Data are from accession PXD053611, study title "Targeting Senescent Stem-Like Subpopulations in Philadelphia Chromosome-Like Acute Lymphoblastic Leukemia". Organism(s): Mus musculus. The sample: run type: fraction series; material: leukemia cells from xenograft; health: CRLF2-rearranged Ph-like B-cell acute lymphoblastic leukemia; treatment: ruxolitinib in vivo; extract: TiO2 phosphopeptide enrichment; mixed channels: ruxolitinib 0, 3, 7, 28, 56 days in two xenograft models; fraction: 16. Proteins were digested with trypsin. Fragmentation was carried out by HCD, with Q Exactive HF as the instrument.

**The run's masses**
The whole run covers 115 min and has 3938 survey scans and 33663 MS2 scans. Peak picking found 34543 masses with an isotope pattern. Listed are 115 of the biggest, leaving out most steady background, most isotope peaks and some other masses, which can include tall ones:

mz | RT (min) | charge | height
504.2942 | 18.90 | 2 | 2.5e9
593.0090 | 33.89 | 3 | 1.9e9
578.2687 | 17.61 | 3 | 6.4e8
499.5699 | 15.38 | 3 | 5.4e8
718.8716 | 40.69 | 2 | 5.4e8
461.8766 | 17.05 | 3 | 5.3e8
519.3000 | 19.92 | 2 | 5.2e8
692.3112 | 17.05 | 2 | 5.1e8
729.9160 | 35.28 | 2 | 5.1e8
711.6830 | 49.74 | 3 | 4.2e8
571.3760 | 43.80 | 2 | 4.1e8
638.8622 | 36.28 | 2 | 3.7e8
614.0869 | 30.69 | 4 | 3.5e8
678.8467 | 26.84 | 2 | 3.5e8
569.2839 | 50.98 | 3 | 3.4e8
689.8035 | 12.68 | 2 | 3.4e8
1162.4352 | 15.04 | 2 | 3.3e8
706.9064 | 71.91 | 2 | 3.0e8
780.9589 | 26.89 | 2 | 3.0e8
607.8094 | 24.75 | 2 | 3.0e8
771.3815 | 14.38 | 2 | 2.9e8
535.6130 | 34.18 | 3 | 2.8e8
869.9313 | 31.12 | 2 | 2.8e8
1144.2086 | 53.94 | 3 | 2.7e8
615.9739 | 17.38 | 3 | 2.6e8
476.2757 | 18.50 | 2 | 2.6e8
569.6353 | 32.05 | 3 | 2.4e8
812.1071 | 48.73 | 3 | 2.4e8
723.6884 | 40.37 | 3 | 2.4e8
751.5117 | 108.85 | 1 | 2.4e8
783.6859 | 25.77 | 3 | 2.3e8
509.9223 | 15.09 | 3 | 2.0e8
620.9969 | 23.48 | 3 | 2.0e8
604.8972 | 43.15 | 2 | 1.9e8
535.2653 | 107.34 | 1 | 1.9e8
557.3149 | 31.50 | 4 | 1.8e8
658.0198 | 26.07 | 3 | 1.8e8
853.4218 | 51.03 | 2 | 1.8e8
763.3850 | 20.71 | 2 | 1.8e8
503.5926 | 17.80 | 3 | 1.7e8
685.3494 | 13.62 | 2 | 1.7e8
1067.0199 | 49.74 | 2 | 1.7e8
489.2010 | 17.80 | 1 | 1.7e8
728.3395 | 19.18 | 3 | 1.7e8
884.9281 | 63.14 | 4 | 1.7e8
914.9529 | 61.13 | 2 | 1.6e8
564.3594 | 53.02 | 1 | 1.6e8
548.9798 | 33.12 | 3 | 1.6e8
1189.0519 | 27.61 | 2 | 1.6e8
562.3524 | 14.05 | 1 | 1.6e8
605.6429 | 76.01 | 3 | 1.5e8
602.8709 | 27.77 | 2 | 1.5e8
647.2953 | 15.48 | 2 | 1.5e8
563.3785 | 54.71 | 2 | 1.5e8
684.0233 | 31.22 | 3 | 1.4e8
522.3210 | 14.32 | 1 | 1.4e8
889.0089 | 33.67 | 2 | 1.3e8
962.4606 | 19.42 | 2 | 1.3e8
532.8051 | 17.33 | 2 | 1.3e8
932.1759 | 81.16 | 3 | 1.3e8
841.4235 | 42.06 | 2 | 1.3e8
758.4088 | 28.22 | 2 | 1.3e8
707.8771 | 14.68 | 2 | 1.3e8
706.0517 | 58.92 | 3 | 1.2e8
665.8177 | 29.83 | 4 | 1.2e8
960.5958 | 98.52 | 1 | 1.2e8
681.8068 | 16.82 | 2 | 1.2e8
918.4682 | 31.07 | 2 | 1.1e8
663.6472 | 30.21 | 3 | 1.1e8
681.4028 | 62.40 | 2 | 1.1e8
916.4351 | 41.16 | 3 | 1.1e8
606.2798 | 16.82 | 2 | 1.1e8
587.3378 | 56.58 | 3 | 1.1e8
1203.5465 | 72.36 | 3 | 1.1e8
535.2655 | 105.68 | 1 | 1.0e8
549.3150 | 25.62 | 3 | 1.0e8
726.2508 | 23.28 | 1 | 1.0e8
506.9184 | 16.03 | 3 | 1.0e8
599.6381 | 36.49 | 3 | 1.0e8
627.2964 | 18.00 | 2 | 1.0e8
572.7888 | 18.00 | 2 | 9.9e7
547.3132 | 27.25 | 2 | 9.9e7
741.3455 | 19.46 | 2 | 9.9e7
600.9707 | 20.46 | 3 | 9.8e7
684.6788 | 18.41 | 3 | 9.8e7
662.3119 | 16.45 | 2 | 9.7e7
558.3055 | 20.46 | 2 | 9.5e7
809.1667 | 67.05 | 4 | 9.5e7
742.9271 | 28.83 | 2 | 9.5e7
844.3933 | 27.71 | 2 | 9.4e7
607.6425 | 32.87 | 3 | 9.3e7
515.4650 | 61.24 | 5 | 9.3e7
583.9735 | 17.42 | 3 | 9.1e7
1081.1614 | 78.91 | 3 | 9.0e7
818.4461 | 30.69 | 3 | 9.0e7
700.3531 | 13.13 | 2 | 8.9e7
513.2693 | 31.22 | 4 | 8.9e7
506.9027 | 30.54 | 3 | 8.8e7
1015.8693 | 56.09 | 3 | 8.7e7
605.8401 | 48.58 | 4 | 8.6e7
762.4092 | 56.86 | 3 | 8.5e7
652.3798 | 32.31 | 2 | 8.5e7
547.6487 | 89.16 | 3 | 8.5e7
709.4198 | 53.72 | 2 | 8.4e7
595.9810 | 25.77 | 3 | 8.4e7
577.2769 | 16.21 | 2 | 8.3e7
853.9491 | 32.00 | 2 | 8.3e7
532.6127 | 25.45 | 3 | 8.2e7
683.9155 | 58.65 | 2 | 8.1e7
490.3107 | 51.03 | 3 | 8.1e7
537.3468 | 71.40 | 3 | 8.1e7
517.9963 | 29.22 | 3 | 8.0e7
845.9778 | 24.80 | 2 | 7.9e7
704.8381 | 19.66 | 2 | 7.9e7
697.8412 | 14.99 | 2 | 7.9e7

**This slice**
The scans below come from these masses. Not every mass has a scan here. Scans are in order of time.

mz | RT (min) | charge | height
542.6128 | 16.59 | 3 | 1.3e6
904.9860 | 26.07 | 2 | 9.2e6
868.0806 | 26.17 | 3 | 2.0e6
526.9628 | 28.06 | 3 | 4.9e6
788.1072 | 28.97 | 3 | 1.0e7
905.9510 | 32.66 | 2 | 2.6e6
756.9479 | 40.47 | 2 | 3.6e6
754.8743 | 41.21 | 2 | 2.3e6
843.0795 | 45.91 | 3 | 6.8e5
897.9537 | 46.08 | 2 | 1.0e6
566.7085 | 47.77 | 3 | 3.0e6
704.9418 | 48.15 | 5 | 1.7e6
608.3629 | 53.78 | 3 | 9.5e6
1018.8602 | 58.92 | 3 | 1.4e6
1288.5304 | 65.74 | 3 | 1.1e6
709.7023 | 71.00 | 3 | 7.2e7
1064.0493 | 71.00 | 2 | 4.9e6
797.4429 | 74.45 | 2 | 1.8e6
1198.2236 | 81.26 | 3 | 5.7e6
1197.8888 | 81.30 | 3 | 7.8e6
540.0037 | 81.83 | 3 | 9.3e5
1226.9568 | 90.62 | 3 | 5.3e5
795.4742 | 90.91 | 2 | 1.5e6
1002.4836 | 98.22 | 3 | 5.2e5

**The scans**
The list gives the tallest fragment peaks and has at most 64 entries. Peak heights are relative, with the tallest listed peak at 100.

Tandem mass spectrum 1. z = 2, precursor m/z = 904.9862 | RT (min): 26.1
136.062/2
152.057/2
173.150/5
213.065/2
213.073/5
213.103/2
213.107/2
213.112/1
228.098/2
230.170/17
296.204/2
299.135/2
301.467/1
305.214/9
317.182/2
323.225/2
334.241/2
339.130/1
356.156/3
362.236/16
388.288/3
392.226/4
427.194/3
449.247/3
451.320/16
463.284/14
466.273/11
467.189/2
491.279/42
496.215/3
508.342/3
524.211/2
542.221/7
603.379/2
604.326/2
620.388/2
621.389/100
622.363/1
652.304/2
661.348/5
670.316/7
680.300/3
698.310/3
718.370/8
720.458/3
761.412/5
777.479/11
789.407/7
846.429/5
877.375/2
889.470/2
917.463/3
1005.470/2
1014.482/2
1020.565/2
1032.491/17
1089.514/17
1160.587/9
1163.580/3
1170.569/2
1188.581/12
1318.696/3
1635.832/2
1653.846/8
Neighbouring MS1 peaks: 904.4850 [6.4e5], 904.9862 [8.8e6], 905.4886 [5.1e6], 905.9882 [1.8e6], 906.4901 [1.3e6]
Explained peaks:
451.32	y1 +K[+304.2071]
508.34	y2 +G
621.39	y3 +P[+15.9949]
720.46	y4 +V
777.48	y5 +G
1020.57	y8 +GAD
1318.70	y12
362.24	b1 +[+304.2071]-G
491.28	b2 +E
604.33	b3 +P[+15.9949]
661.35	b4 +G
718.37	b5 +G
789.41	b6 +A
846.43	b7 +G
917.46	b8 +A
1032.49	b9 +D
1089.51	b10 +G
1188.58	b11 +V
603.38	y3-H2O
1014.48	b9-H2O
1170.57	b11-H2O
334.24	a1
463.28	a2
761.41	a6
889.47	a8
1160.59	a11
228.10	int P[+15.9949]GG
299.14	int P[+15.9949]GGA
356.16	int P[+15.9949]GGAG
427.19	int P[+15.9949]GGAGA
305.21	whole tag
Leading candidate: [+304.2071]-GEP[+15.9949]GGAGADGVP[+15.9949]GK[+304.2071]
Est. probability: 0.90
Not ruled out: nothing close

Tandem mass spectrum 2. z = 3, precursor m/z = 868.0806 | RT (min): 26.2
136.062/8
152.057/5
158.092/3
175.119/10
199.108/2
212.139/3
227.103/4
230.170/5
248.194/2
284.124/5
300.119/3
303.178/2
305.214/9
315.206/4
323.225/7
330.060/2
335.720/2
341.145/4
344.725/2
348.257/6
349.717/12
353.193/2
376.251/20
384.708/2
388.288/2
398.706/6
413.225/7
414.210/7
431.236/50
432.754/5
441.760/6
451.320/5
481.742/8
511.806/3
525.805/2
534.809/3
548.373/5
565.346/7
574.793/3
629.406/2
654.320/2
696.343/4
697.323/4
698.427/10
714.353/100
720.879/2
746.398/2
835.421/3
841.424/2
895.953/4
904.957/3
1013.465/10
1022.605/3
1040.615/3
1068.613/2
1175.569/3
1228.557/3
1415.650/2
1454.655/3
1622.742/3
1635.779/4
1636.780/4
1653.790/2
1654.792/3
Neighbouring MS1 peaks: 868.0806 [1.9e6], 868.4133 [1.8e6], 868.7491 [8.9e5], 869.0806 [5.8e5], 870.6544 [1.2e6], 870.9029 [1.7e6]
Explained peaks:
175.12	y1 +R
303.18	y3 +GA
431.24	y4 +Q
714.35	y7 +PAD
1013.47	y10 +PSD
1228.56	y12 +NT
1454.66	y14 +PE
1622.74	y16 +PA
376.25	b1 +[+304.2071]-A
629.41	b3 +PR
315.21	b3(2+)
398.71	b4(2+) +S[+79.9663]
574.79	b8(2+)
158.09	y1-NH3
413.23	y4-H2O
414.21	y4-NH3
696.34	y7-H2O
697.32	y7-NH3
698.43	b4-H3PO4
349.72	b4-H3PO4(2+)
441.76	b6-H3PO4(2+)
481.74	b6-H2O(2+)
525.81	b8-H3PO4(2+)
746.40	b12-H3PO4(2+)
895.95	b15-H3PO4(2+)
348.26	a1
835.42	prec-H3PO4(3+)
199.11	int TP
227.10	int PE
284.12	int DPA
300.12	int PSD
341.15	int PEN
305.21	whole tag
Leading candidate: [+304.2071]-APRS[+79.9663]PSPAPENTPSDPADQGAR
Est. probability: 0.99
Not ruled out: nothing close

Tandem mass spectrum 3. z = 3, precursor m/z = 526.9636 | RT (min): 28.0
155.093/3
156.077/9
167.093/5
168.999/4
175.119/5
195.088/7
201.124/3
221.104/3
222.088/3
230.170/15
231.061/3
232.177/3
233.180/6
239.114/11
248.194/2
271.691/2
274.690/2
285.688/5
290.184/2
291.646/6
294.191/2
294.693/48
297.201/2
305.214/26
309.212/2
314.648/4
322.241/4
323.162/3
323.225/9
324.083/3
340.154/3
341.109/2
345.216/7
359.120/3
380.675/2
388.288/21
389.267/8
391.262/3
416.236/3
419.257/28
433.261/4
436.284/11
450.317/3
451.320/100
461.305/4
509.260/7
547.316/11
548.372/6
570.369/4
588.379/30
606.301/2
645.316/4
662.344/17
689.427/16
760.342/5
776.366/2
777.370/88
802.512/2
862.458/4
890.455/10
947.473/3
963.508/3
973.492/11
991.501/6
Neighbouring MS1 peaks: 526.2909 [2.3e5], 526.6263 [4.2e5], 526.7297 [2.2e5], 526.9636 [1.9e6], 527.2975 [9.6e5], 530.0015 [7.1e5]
Explained peaks:
451.32	y1 +K[+304.2071]
588.38	y2 +H
294.69	y2(2+)
689.43	y3 +T
345.22	y3(2+)
802.51	y4 +L
419.26	b1 +[+304.2071]-N
547.32	b2 +Q
662.34	b3 +D
777.37	b4 +D
890.46	b5 +L
991.50	b6 +T
570.37	y2-H2O
645.32	b3-NH3
760.34	b4-NH3
973.49	b6-H2O
391.26	a1
862.46	a5
963.51	a6
221.10	int TH-H2O
231.06	int DD
239.11	int TH
359.12	int QDD
305.21	whole tag
Leading candidate: [+304.2071]-NQDDLTHK[+304.2071]
Est. probability: 0.99
Not ruled out: nothing close

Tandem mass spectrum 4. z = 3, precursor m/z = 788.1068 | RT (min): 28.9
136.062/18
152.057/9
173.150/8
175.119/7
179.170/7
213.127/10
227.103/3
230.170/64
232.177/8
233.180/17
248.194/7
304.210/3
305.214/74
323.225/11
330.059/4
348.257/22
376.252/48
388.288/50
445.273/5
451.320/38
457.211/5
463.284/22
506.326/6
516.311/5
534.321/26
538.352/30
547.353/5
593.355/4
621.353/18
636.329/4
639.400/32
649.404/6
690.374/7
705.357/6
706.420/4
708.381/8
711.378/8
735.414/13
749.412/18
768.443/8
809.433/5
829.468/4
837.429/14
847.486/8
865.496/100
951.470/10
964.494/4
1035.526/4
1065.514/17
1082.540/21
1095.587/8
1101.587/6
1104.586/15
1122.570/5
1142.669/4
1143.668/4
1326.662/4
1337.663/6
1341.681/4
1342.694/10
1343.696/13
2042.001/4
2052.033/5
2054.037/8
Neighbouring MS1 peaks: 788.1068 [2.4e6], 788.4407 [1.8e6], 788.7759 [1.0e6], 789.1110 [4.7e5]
Explained peaks:
451.32	y1 +K[+304.2071]
538.35	y2 +S
639.40	y3 +T
768.44	y4 +E
865.50	y5 +P
649.40	y6(2+) +K[+304.2071]
706.42	y7(2+) +N
376.25	b1 +[+304.2071]-A
463.28	b2 +S
534.32	b3 +A
621.35	b4 +S
708.38	b5 +S
837.43	b6 +E
951.47	b7 +N
1065.51	b8 +N
749.41	b9(2+) +K[+304.2071]
847.49	y5-H2O
445.27	b2-H2O
516.31	b3-H2O
690.37	b5-H2O
348.26	a1
506.33	a3
593.36	a4
809.43	a6
227.10	int PE
547.35	int NK[+304.2071]
305.21	whole tag
Leading candidate: [+304.2071]-ASASSENNK[+304.2071]PETSK[+304.2071]
Est. probability: 0.99
Not ruled out: nothing close

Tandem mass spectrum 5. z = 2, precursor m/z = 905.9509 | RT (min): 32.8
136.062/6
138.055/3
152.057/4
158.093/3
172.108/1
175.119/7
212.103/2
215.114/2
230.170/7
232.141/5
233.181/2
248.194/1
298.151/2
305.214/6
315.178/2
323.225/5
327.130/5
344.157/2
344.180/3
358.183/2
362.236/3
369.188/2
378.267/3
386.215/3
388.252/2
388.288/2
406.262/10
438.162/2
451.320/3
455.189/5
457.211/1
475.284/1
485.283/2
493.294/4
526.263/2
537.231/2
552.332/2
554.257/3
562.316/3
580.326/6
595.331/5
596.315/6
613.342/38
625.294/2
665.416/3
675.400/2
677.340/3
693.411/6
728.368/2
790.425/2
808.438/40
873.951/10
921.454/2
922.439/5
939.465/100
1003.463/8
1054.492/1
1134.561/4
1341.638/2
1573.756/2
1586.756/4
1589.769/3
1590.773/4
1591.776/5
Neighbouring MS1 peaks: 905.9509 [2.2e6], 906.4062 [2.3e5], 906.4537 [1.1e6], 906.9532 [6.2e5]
Explained peaks:
175.12	y1 +R
232.14	y2 +G
677.34	y6
1003.46	y9 +PND
406.26	b1 +[+304.2071]-T
493.29	b2 +S
580.33	b3 +S
693.41	b4 +L
808.44	b5 +D
1134.56	b8 +PND
158.09	y1-NH3
215.11	y2-NH3
315.18	y3-CH4SO
386.22	y4-CH4SO
485.28	y5-CH4SO
613.34	y6-CH4SO
728.37	y7-CH4SO
939.47	y9-CH4SO
1054.49	y10-CH4SO
1341.64	y13-CH4SO
475.28	b2-H2O
562.32	b3-H2O
675.40	b4-H2O
790.43	b5-H2O
378.27	a1
552.33	a3
665.42	a4
873.95	prec-CH4SO(2+)
327.13	int DPN
455.19	int PNDQ
554.26	int PNDQV
625.29	int PNDQVA
305.21	whole tag
Leading candidate: [+304.2071]-TSSLDPNDQVAM[+15.9949]GR
Est. probability: 0.99
Not ruled out: nothing close

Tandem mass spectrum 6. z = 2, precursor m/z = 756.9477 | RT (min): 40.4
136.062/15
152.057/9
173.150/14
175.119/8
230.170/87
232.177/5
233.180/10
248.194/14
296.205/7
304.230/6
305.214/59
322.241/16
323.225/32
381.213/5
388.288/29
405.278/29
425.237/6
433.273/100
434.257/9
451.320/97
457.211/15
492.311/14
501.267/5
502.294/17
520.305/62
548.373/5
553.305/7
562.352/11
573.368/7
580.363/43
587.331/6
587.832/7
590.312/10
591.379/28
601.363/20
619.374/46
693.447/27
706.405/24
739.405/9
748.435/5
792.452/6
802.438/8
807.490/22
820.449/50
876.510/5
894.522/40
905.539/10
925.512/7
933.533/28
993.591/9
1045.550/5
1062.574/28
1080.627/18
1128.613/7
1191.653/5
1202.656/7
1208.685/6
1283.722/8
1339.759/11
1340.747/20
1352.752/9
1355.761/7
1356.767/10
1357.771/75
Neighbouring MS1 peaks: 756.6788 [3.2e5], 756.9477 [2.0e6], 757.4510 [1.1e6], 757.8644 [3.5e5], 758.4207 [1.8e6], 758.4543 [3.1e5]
Explained peaks:
451.32	y1 +K[+304.2071]
580.36	y2 +E
693.45	y3 +L
807.49	y4 +N
894.52	y5 +S
993.59	y6 +V
1080.63	y7 +S
433.27	b1 +[+304.2071]-Q
520.31	b2 +S
619.37	b3 +V
706.41	b4 +S
820.45	b5 +N
933.53	b6 +L
1062.57	b7 +E
562.35	y2-H2O
876.51	y5-H2O
502.29	b2-H2O
601.36	b3-H2O
802.44	b5-H2O
1045.55	b7-NH3
405.28	a1
492.31	a2
591.38	a3
792.45	a5
905.54	a6
748.44	prec-NH3(2+)
305.21	whole tag
Leading candidate: [+304.2071]-QSVSNLEK[+304.2071]
Est. probability: 0.99
Not ruled out: nothing close

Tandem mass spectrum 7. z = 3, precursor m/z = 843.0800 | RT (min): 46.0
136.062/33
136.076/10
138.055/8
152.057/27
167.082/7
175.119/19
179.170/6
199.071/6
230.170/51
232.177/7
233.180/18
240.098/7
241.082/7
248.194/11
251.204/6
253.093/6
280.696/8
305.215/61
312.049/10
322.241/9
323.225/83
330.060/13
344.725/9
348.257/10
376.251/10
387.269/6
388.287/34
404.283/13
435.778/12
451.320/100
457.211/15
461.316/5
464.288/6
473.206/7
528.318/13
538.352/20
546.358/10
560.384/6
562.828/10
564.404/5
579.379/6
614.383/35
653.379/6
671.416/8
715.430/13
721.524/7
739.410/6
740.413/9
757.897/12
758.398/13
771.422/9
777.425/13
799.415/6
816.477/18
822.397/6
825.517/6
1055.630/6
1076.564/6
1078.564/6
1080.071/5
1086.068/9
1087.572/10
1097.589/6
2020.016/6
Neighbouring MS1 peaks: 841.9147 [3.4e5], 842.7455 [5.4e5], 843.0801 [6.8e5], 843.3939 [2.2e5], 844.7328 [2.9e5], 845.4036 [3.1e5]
Explained peaks:
451.32	y1 +K[+304.2071]
614.38	y2 +Y
715.43	y3 +T
816.48	y4 +T
404.28	b1 +[+304.2071]-V
560.38	b2 +R
280.70	b2(2+)
344.73	b3(2+) +Q
671.42	b3-NH3
435.78	b5-H3PO4(2+)
464.29	b6-H3PO4(2+)
1055.63	b7-H3PO4
528.32	b7-H3PO4(2+)
136.08	Y immonium
305.22	whole tag
Leading candidate: [+304.2071]-VRQLS[+79.9663]GQSTS[+79.9663]SDTTYK[+304.2071] isolated at M+1
Est. probability: 0.35
Not ruled out: [+304.2071]-VRQLS[+79.9663]GQSTSS[+79.9663]DTTYK[+304.2071] isolated at M+1, 0.35; [+304.2071]-VRQLS[+79.9663]GQS[+79.9663]TSSDTTYK[+304.2071] isolated at M+1, 0.15; [+304.2071]-VRQLS[+79.9663]GQST[+79.9663]SSDTTYK[+304.2071] isolated at M+1, 0.10

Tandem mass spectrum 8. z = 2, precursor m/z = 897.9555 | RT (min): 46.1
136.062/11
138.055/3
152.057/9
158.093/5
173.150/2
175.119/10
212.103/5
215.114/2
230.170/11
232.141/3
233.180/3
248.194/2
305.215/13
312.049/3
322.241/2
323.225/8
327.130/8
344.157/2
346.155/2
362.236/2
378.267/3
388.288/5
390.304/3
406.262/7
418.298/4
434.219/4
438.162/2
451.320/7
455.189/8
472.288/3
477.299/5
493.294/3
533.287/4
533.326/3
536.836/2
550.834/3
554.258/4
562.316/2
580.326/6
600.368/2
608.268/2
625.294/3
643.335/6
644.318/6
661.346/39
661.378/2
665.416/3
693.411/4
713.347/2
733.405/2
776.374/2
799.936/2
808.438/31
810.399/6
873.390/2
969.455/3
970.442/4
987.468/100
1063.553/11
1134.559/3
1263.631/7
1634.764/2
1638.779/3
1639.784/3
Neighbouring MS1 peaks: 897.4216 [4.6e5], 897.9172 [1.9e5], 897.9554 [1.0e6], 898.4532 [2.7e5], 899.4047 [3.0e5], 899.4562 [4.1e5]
Relative to scan 5, the neutral mass is about 15.99 Da lighter. Shared peaks include that scan's b1, b2, b3, b4, b5, b8, y1 and y2. Moved by the same mass: scan 5's y6 to 661.35, y9 to 987.47.
Explained peaks:
175.12	y1 +R
232.14	y2 +G
434.22	y4 +AM
533.29	y5 +V
661.35	y6 +Q
776.37	y7 +D
987.47	y9 +PN
406.26	b1 +[+304.2071]-T
493.29	b2 +S
580.33	b3 +S
693.41	b4 +L
808.44	b5 +D
1134.56	b8 +PND
158.09	y1-NH3
215.11	y2-NH3
346.16	y3-NH3
644.32	y6-NH3
873.39	y8-NH3
969.46	y9-H2O
970.44	y9-NH3
562.32	b3-H2O
378.27	a1
665.42	a4
212.10	int PN
327.13	int DPN
455.19	int PNDQ
554.26	int PNDQV
625.29	int PNDQVA
305.22	whole tag
Leading candidate: [+304.2071]-TSSLDPNDQVAMGR
Est. probability: 0.99
Not ruled out: nothing close

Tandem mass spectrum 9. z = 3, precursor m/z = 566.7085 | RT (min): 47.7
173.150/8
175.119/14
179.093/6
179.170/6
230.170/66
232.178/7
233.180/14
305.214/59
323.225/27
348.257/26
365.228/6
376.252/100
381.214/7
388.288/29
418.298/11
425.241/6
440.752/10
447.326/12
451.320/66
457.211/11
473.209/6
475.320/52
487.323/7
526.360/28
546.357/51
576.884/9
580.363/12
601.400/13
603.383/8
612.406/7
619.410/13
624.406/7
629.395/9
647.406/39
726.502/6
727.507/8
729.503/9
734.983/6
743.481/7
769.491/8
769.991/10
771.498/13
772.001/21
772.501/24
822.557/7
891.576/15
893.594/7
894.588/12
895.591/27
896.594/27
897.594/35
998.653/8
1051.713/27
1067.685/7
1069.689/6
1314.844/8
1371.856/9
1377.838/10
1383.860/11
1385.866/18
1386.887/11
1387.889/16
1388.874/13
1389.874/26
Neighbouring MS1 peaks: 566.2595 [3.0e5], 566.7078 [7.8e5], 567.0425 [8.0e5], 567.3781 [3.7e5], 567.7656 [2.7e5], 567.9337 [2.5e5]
Explained peaks:
451.32	y1 +K[+304.2071]
1051.71	y4 +PAK[+304.2071]
526.36	y4(2+)
576.88	y5(2+) +T
612.41	y6(2+) +A
376.25	b1 +[+304.2071]-A
475.32	b2 +V
546.36	b3 +A
647.41	b4 +T
624.41	b7(2+) +PAK[+304.2071]
629.40	b4-H2O
348.26	a1
447.33	a2
619.41	a4
601.40	int PAK[+304.2071]
305.21	whole tag
Leading candidate: [+304.2071]-AVATPAK[+304.2071]K[+304.2071]
Est. probability: 0.99
Not ruled out: nothing close

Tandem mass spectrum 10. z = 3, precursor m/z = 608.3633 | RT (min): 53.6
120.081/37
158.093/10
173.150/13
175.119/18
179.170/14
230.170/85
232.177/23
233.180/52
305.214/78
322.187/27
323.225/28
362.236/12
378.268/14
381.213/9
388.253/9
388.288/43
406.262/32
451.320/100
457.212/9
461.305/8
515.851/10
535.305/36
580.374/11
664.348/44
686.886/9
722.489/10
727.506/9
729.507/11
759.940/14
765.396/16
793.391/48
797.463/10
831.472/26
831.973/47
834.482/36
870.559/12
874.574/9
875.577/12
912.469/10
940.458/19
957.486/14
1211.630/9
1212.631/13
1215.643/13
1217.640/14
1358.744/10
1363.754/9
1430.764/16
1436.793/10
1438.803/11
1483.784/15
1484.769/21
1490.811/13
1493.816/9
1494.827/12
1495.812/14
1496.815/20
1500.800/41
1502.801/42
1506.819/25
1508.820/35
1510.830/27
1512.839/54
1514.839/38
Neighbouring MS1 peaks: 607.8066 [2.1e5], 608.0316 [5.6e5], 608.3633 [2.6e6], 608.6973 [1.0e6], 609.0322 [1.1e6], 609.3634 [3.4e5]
Explained peaks:
451.32	y1 +K[+304.2071]
515.85	y3(2+) +FK[+304.2071]
580.37	y4(2+) +E
406.26	b1 +[+304.2071]-T
535.31	b2 +E
664.35	b3 +E
793.39	b4 +E
940.46	b5 +F
686.89	b6(2+) +K[+304.2071]
378.27	a1
765.40	a4
912.47	a5
120.08	F immonium
305.21	whole tag
Leading candidate: [+304.2071]-TEEEFK[+304.2071]K[+304.2071]
Est. probability: 0.99
Not ruled out: nothing close

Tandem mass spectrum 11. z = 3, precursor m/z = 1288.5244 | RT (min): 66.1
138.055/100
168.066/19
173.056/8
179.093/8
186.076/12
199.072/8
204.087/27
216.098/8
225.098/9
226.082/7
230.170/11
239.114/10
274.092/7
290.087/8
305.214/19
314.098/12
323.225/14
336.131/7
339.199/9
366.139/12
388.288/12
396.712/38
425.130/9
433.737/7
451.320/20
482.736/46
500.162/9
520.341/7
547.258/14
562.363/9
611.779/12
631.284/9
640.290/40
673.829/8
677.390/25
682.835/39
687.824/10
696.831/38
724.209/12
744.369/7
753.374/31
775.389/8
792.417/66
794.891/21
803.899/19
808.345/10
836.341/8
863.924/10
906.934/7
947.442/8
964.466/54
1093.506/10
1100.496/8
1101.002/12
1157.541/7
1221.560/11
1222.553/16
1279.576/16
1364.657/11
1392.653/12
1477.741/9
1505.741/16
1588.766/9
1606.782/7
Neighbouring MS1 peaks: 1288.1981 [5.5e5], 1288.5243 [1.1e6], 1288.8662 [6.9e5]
Explained peaks: none
Leading candidate: unassigned

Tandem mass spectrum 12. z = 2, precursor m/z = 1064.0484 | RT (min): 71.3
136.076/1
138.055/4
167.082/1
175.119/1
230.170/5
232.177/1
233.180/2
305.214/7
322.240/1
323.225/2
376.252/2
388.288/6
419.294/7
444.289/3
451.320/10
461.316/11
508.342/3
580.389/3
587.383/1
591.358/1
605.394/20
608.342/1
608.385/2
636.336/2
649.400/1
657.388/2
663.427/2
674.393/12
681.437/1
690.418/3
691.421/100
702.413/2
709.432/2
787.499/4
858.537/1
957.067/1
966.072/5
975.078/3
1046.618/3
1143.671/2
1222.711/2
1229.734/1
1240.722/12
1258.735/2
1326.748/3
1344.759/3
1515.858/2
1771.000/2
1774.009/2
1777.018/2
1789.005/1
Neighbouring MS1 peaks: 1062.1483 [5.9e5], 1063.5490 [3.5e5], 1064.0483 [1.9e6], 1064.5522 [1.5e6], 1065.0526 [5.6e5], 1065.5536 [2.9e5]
Explained peaks:
451.32	y1 +K[+304.2071]
508.34	y2 +G
605.39	y3 +P
461.32	b1 +[+304.2071]-R
608.39	b2 +F
587.38	y3-H2O
787.50	y5-H3PO4
858.54	y6-H3PO4
1046.62	y8-H3PO4
1143.67	y9-H3PO4
1240.72	y10-H3PO4
591.36	b2-NH3
691.42	b3-H3PO4
580.39	a2
305.21	whole tag
Leading candidate: [+304.2071]-RFT[+79.9663]PPSTALS[+79.9663]PGK[+304.2071]
Est. probability: 0.98
Not ruled out: nothing close

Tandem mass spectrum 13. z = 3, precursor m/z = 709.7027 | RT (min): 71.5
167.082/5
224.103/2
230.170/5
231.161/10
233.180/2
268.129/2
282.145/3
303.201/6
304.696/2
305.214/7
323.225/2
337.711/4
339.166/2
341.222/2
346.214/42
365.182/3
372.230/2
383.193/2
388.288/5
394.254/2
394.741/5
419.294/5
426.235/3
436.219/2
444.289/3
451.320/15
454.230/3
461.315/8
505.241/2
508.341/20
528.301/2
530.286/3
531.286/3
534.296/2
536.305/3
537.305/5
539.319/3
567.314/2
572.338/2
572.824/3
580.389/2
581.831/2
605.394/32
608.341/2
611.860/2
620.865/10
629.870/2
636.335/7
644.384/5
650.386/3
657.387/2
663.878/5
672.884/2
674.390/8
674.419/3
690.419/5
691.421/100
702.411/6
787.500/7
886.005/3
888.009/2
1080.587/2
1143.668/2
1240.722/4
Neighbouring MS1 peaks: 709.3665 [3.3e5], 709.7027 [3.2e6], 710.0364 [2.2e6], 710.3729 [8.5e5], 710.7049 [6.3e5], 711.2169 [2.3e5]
Same neutral mass as scan 12, at another charge and at about the same time. The peaks in common include that scan's b1, y1, y2 and y3.
Explained peaks:
451.32	y1 +K[+304.2071]
508.34	y2 +G
605.39	y3 +P
303.20	y3(2+)
461.32	b1 +[+304.2071]-R
231.16	b1(2+)
304.70	b2(2+) +F
674.42	y4-H3PO4
337.71	y4-H3PO4(2+)
787.50	y5-H3PO4
394.25	y5-H3PO4(2+)
1143.67	y9-H3PO4
572.34	y9-H3PO4(2+)
1240.72	y10-H3PO4
620.87	y10-H3PO4(2+)
691.42	b3-H3PO4
346.21	b3-H3PO4(2+)
394.74	b4-H3PO4(2+)
537.31	b7-H3PO4(2+)
572.82	b8-H3PO4(2+)
580.39	a2
282.15	int PPS
383.19	int PPST
454.23	int PPSTA
567.31	int PPSTAL
305.21	whole tag
Leading candidate: [+304.2071]-RFT[+79.9663]PPSTALS[+79.9663]PGK[+304.2071]
Est. probability: 0.99
Not ruled out: nothing close

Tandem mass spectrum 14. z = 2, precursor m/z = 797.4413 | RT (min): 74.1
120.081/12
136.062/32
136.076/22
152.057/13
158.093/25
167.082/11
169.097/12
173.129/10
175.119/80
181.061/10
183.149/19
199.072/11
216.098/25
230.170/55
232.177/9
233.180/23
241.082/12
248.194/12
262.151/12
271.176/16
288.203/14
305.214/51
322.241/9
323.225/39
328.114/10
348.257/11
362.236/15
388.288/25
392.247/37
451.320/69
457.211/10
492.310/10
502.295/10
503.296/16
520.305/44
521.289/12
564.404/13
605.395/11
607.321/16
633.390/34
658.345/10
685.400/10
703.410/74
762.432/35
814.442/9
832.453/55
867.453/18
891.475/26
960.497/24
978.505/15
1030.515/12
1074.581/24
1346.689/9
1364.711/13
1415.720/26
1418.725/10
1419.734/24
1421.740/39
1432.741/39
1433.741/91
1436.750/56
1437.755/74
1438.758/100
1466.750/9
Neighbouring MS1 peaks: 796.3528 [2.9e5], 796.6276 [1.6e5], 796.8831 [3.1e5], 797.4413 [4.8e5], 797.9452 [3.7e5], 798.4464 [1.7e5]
Explained peaks:
451.32	y1 +K[+304.2071]
564.40	y2 +L
832.45	y4 +TS[+79.9663]
1074.58	y6 +LE
392.25	b1 +[+304.2071]-S
520.31	b2 +Q
633.39	b3 +L
762.43	b4 +E
814.44	y4-H2O
502.30	b2-H2O
492.31	a2
605.40	a3
305.21	whole tag
Leading candidate: [+304.2071]-SQLETS[+79.9663]LK[+304.2071]
Est. probability: 0.60
Not ruled out: [+304.2071]-SQLET[+79.9663]SLK[+304.2071], 0.40

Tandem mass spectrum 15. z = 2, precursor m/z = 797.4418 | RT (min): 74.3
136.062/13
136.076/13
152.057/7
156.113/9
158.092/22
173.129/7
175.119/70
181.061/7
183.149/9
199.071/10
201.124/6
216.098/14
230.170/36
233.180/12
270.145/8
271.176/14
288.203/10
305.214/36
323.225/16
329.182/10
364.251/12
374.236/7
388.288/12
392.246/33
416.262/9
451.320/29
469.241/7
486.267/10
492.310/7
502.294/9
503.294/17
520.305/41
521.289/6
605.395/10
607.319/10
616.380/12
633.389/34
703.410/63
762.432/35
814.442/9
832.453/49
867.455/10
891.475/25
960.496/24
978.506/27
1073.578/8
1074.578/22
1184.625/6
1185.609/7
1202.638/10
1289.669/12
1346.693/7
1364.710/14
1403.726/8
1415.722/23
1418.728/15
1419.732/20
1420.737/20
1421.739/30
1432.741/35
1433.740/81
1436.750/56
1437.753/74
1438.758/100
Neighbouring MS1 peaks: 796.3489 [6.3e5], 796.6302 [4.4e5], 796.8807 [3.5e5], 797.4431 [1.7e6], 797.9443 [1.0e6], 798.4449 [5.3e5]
Explained peaks:
451.32	y1 +K[+304.2071]
832.45	y4 +T[+79.9663]SL
1074.58	y6 +LE
1202.64	y7 +Q
392.25	b1 +[+304.2071]-S
520.31	b2 +Q
633.39	b3 +L
762.43	b4 +E
814.44	y4-H2O
1184.63	y7-H2O
1185.61	y7-NH3
502.29	b2-H2O
364.25	a1
492.31	a2
605.40	a3
305.21	whole tag
Leading candidate: [+304.2071]-SQLET[+79.9663]SLK[+304.2071]
Est. probability: 0.60
Not ruled out: [+304.2071]-SQLETS[+79.9663]LK[+304.2071], 0.35

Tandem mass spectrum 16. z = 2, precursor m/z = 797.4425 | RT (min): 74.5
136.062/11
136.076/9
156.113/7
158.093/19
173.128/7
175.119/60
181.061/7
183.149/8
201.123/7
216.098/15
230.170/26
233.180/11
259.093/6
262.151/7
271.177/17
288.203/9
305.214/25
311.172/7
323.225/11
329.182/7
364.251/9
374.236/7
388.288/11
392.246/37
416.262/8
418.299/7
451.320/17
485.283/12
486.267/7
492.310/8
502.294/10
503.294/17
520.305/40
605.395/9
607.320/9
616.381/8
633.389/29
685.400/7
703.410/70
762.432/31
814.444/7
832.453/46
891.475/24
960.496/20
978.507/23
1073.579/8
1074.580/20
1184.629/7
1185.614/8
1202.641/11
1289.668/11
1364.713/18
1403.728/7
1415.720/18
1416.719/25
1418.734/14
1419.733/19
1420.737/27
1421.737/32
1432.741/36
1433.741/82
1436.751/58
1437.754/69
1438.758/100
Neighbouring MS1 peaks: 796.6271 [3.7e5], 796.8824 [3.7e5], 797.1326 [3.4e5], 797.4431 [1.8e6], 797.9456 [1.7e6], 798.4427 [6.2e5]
Explained peaks:
451.32	y1 +K[+304.2071]
832.45	y4 +T[+79.9663]SL
1074.58	y6 +LE
1202.64	y7 +Q
392.25	b1 +[+304.2071]-S
520.31	b2 +Q
633.39	b3 +L
762.43	b4 +E
814.44	y4-H2O
1184.63	y7-H2O
1185.61	y7-NH3
502.29	b2-H2O
364.25	a1
492.31	a2
605.40	a3
305.21	whole tag
Leading candidate: [+304.2071]-SQLET[+79.9663]SLK[+304.2071]
Est. probability: 0.60
Not ruled out: [+304.2071]-SQLETS[+79.9663]LK[+304.2071], 0.40

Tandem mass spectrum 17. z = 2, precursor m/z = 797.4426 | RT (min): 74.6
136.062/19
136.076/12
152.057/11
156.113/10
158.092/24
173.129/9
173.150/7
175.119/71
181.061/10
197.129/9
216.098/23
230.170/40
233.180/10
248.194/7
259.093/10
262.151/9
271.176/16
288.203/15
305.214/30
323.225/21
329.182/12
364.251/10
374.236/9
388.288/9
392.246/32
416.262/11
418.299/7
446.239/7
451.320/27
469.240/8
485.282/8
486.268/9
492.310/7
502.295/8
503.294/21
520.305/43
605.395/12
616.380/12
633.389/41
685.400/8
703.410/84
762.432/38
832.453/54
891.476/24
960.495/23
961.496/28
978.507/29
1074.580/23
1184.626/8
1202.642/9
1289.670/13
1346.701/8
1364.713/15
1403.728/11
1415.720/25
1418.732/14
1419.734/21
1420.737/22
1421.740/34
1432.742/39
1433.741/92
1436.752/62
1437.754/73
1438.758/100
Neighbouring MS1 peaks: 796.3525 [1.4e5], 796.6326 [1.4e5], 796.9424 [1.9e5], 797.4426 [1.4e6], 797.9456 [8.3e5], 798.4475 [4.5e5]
Explained peaks:
451.32	y1 +K[+304.2071]
832.45	y4 +TS[+79.9663]L
961.50	y5 +E
1074.58	y6 +L
1202.64	y7 +Q
392.25	b1 +[+304.2071]-S
520.31	b2 +Q
633.39	b3 +L
762.43	b4 +E
1184.63	y7-H2O
502.30	b2-H2O
364.25	a1
492.31	a2
605.40	a3
305.21	whole tag
Leading candidate: [+304.2071]-SQLETS[+79.9663]LK[+304.2071]
Est. probability: 0.80
Not ruled out: [+304.2071]-SQLET[+79.9663]SLK[+304.2071], 0.20

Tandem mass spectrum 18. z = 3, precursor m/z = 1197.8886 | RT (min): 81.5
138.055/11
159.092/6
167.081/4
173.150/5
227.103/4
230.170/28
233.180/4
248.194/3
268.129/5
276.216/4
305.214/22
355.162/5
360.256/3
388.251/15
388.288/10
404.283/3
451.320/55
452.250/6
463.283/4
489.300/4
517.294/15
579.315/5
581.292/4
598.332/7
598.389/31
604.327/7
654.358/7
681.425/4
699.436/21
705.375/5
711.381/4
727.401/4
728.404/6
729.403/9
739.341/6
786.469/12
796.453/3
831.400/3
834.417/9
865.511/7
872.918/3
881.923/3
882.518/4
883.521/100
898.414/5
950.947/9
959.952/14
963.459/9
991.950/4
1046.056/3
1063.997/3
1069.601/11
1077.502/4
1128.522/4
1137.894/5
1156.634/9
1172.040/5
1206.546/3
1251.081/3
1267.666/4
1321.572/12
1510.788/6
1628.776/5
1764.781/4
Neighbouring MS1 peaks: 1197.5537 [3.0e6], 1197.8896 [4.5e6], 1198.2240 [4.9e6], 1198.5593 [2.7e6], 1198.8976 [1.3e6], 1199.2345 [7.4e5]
Explained peaks:
451.32	y1 +K[+304.2071]
598.39	y2 +F
699.44	y3 +T
786.47	y4 +S
883.52	y5 +P
1069.60	y6 +W
1156.63	y7 +S
1510.79	y10 +PEQ
452.25	b1 +[+304.2071]-M[+15.9949]
581.29	b2 +E
898.41	b5 +STE
681.43	y3-H2O
865.51	y5-H2O
1267.67	y8-NH3
959.95	y14-H2O(2+)
517.29	b2-CH4SO
604.33	b3-CH4SO
705.38	b4-CH4SO
834.42	b5-CH4SO
963.46	b6-CH4SO
1077.50	b7-CH4SO
1206.55	b8-CH4SO
1321.57	b9-CH4SO
991.95	b15-H3PO4(2+)
227.10	int PE
355.16	int PEQ
159.09	W immonium
305.21	whole tag
Leading candidate: [+304.2071]-M[+15.9949]ESTEENEDRLATSS[+79.9663]PEQSWPSTFK[+304.2071] isolated at M+1
Est. probability: 0.65
Not ruled out: [+304.2071]-M[+15.9949]ESTEENEDRLATS[+79.9663]SPEQSWPSTFK[+304.2071] isolated at M+1, 0.10; [+304.2071]-M[+15.9949]ESTEENEDRLAT[+79.9663]SSPEQSWPSTFK[+304.2071] isolated at M+1, 0.10

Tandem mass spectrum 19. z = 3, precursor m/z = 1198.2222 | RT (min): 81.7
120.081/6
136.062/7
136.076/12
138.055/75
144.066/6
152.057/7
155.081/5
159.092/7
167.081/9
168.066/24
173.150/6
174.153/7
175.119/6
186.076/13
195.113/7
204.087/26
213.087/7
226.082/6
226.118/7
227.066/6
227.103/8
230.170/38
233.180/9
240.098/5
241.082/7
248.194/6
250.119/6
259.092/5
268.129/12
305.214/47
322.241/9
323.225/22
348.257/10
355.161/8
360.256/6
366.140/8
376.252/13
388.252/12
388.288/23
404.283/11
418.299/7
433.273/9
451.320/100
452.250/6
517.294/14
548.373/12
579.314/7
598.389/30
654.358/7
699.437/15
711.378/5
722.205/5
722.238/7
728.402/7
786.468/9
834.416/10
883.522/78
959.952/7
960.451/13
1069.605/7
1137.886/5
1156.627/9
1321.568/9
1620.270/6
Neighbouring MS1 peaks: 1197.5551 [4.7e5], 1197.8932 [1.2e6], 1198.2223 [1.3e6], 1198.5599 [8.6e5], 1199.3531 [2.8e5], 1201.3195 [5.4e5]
Explained peaks:
451.32	y1 +K[+304.2071]
598.39	y2 +F
699.44	y3 +T
786.47	y4 +S
883.52	y5 +P
1069.61	y6 +W
1156.63	y7 +S
452.25	b1 +[+304.2071]-M[+15.9949]
834.42	y12-NH3(2+)
517.29	b2-CH4SO
355.16	int PEQ
120.08	F immonium
159.09	W immonium
305.21	whole tag
Leading candidate: [+304.2071]-M[+15.9949]ES[+79.9663]TEENEDRLATSSPEQSWPSTFK[+304.2071] isolated at M+2
Est. probability: 0.45
Not ruled out: [+304.2071]-M[+15.9949]EST[+79.9663]EENEDRLATSSPEQSWPSTFK[+304.2071] isolated at M+2, 0.25; [+304.2071]-M[+15.9949]ESTEENEDRLATSS[+79.9663]PEQSWPSTFK[+304.2071] isolated at M+2, 0.10

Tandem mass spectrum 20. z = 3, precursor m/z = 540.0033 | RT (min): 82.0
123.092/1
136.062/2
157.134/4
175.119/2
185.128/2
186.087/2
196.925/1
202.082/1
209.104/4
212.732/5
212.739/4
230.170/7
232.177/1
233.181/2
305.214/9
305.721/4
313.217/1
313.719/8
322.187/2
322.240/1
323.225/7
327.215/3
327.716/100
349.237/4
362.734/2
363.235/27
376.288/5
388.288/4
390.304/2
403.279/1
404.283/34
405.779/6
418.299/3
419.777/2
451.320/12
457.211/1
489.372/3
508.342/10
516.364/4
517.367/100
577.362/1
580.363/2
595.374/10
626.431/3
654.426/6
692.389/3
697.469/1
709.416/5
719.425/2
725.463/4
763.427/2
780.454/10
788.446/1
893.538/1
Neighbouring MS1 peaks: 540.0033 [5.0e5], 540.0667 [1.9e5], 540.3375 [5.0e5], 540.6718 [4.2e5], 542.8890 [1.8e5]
Explained peaks:
451.32	y1 +K[+304.2071]
508.34	y2 +G
595.37	y3 +S
709.42	y4 +N
780.45	y5 +A
893.54	y6 +I
404.28	b1 +[+304.2071]-V
517.37	b2 +I
654.43	b3 +H
327.72	b3(2+)
725.46	b4 +A
363.24	b4(2+)
419.78	b5(2+) +I
577.36	y3-H2O
692.39	y4-NH3
763.43	y5-NH3
376.29	a1
489.37	a2
626.43	a3
697.47	a4
157.13	int AI-CO
185.13	int AI
186.09	int AN
202.08	int NS
209.10	int HA
322.19	int IHA
305.21	whole tag
Leading candidate: [+304.2071]-VIHAIANSGK[+304.2071]
Est. probability: 0.99
Not ruled out: nothing close

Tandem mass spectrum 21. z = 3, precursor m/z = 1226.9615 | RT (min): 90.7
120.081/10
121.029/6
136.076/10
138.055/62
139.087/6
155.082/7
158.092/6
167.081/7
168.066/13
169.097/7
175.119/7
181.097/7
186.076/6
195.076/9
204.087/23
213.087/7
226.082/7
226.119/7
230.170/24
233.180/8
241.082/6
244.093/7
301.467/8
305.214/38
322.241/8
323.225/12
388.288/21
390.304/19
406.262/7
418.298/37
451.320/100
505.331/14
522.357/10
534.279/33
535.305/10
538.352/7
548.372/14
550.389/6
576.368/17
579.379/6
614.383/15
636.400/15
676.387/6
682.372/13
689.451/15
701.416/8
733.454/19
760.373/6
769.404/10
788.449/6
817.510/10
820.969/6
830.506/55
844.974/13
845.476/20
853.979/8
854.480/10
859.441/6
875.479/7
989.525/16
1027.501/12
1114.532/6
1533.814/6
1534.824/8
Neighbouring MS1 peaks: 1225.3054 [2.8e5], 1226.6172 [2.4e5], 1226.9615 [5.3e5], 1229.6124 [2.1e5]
Explained peaks:
451.32	y1 +K[+304.2071]
522.36	y2 +A
579.38	y3 +G
636.40	y4 +G
733.45	y5 +P
830.51	y6 +P
853.98	y15(2+)
418.30	b1 +[+304.2071]-I
505.33	b2 +S
576.37	b3 +A
689.45	b4 +L
817.51	b5 +Q
844.97	y15-H2O(2+)
390.30	a1
548.37	a3
155.08	int PG
169.10	int PA
213.09	int DP
120.08	F immonium
305.21	whole tag
845.48	y15-H2O(2+) 13C
854.48	y15(2+) 13C
Leading candidate: [+304.2071]-ISALQFS[+79.9663]QEPASDPDPGPRGSPEVPPGGAK[+304.2071] isolated at M+2
Est. probability: 0.45
Not ruled out: [+304.2071]-ISALQFSQEPASDPDPGPRGS[+79.9663]PEVPPGGAK[+304.2071] isolated at M+2, 0.35; [+304.2071]-ISALQFSQEPAS[+79.9663]DPDPGPRGSPEVPPGGAK[+304.2071] isolated at M+2, 0.10

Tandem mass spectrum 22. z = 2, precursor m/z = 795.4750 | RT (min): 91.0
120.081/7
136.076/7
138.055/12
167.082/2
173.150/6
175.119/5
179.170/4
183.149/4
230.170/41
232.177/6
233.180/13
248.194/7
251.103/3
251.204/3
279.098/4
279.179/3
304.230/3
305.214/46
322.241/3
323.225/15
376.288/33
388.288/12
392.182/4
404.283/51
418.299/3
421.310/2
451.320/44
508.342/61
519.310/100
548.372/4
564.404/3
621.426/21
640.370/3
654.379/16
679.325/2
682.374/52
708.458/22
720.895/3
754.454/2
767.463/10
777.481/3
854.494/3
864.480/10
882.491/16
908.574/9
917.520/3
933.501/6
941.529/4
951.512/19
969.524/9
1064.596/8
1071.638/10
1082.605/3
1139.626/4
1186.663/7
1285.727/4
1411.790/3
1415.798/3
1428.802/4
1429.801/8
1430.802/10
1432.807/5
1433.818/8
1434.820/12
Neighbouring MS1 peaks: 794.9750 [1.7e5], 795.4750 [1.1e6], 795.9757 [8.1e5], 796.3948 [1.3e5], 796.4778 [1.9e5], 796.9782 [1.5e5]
Explained peaks:
451.32	y1 +K[+304.2071]
508.34	y2 +G
621.43	y3 +L
708.46	y4 +S
908.57	y6 +LS
1071.64	y7 +Y
1186.66	y8 +D
404.28	b1 +[+304.2071]-V
519.31	b2 +D
682.37	b3 +Y
882.49	b5 +LS
969.52	b6 +S
1082.61	b7 +L
1139.63	b8 +G
777.48	y5-H2O
864.48	b5-H2O
951.51	b6-H2O
1064.60	b7-H2O
376.29	a1
654.38	a3
854.49	a5
941.53	a6
251.10	int DY-CO
279.10	int DY
392.18	int DYL
136.08	Y immonium
305.21	whole tag
Leading candidate: [+304.2071]-VDYLSSLGK[+304.2071]
Est. probability: 0.99
Not ruled out: nothing close

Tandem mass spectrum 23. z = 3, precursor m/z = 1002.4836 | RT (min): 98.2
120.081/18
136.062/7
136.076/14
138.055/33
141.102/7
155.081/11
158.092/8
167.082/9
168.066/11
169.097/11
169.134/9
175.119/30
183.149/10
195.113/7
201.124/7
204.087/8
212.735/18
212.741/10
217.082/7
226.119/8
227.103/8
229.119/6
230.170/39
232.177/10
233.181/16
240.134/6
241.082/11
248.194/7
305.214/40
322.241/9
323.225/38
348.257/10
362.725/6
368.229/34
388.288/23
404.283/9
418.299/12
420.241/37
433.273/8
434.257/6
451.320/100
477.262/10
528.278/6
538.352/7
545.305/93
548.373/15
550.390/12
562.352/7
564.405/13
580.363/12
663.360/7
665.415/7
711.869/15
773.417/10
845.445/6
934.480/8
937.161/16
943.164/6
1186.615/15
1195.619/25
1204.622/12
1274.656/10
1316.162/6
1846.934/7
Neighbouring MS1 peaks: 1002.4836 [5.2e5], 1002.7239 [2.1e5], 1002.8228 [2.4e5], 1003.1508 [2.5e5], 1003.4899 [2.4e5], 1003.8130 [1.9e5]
Explained peaks:
175.12	y1 +R
545.31	y5
773.42	y7 +LD
1274.66	y12
420.24	b1 +[+304.2071]-D
477.26	b2 +G
158.09	y1-NH3
528.28	y5-NH3
305.21	whole tag
Leading candidate: [+304.2071]-DGPPS[+79.9663]ALGS[+79.9663]RESLATLSELDLGAER
Est. probability: 0.40
Not ruled out: [+304.2071]-DGPPS[+79.9663]ALGSRES[+79.9663]LATLSELDLGAER, 0.35

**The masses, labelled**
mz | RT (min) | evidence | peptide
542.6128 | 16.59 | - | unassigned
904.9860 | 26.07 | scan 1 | [+304.2071]-GEP[+15.9949]GGAGADGVP[+15.9949]GK[+304.2071]
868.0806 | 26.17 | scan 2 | [+304.2071]-APRS[+79.9663]PSPAPENTPSDPADQGAR
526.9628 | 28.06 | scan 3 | [+304.2071]-NQDDLTHK[+304.2071]
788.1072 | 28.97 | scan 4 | [+304.2071]-ASASSENNK[+304.2071]PETSK[+304.2071]
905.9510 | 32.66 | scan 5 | [+304.2071]-TSSLDPNDQVAM[+15.9949]GR
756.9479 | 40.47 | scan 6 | [+304.2071]-QSVSNLEK[+304.2071]
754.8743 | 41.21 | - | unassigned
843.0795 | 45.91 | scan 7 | [+304.2071]-VRQLS[+79.9663]GQSTS[+79.9663]SDTTYK[+304.2071] isolated at M+1 (site uncertain)
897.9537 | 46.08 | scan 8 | [+304.2071]-TSSLDPNDQVAMGR
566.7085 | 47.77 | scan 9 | [+304.2071]-AVATPAK[+304.2071]K[+304.2071]
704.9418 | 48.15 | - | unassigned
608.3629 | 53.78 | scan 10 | [+304.2071]-TEEEFK[+304.2071]K[+304.2071]
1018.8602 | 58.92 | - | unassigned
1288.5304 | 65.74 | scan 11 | unassigned
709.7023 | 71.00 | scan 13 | [+304.2071]-RFT[+79.9663]PPSTALS[+79.9663]PGK[+304.2071]
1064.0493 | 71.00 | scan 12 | [+304.2071]-RFT[+79.9663]PPSTALS[+79.9663]PGK[+304.2071]
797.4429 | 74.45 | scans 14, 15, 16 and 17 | [+304.2071]-SQLETS[+79.9663]LK[+304.2071] (site uncertain)
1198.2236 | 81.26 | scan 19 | [+304.2071]-M[+15.9949]ES[+79.9663]TEENEDRLATSSPEQSWPSTFK[+304.2071] isolated at M+2 (site uncertain)
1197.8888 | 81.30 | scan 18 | [+304.2071]-M[+15.9949]ESTEENEDRLATSS[+79.9663]PEQSWPSTFK[+304.2071] isolated at M+1 (site uncertain)
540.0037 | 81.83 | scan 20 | [+304.2071]-VIHAIANSGK[+304.2071]
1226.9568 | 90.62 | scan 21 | [+304.2071]-ISALQFS[+79.9663]QEPASDPDPGPRGSPEVPPGGAK[+304.2071] isolated at M+2 (site uncertain)
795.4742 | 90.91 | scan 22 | [+304.2071]-VDYLSSLGK[+304.2071]
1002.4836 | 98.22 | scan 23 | [+304.2071]-DGPPS[+79.9663]ALGS[+79.9663]RESLATLSELDLGAER (only a guess)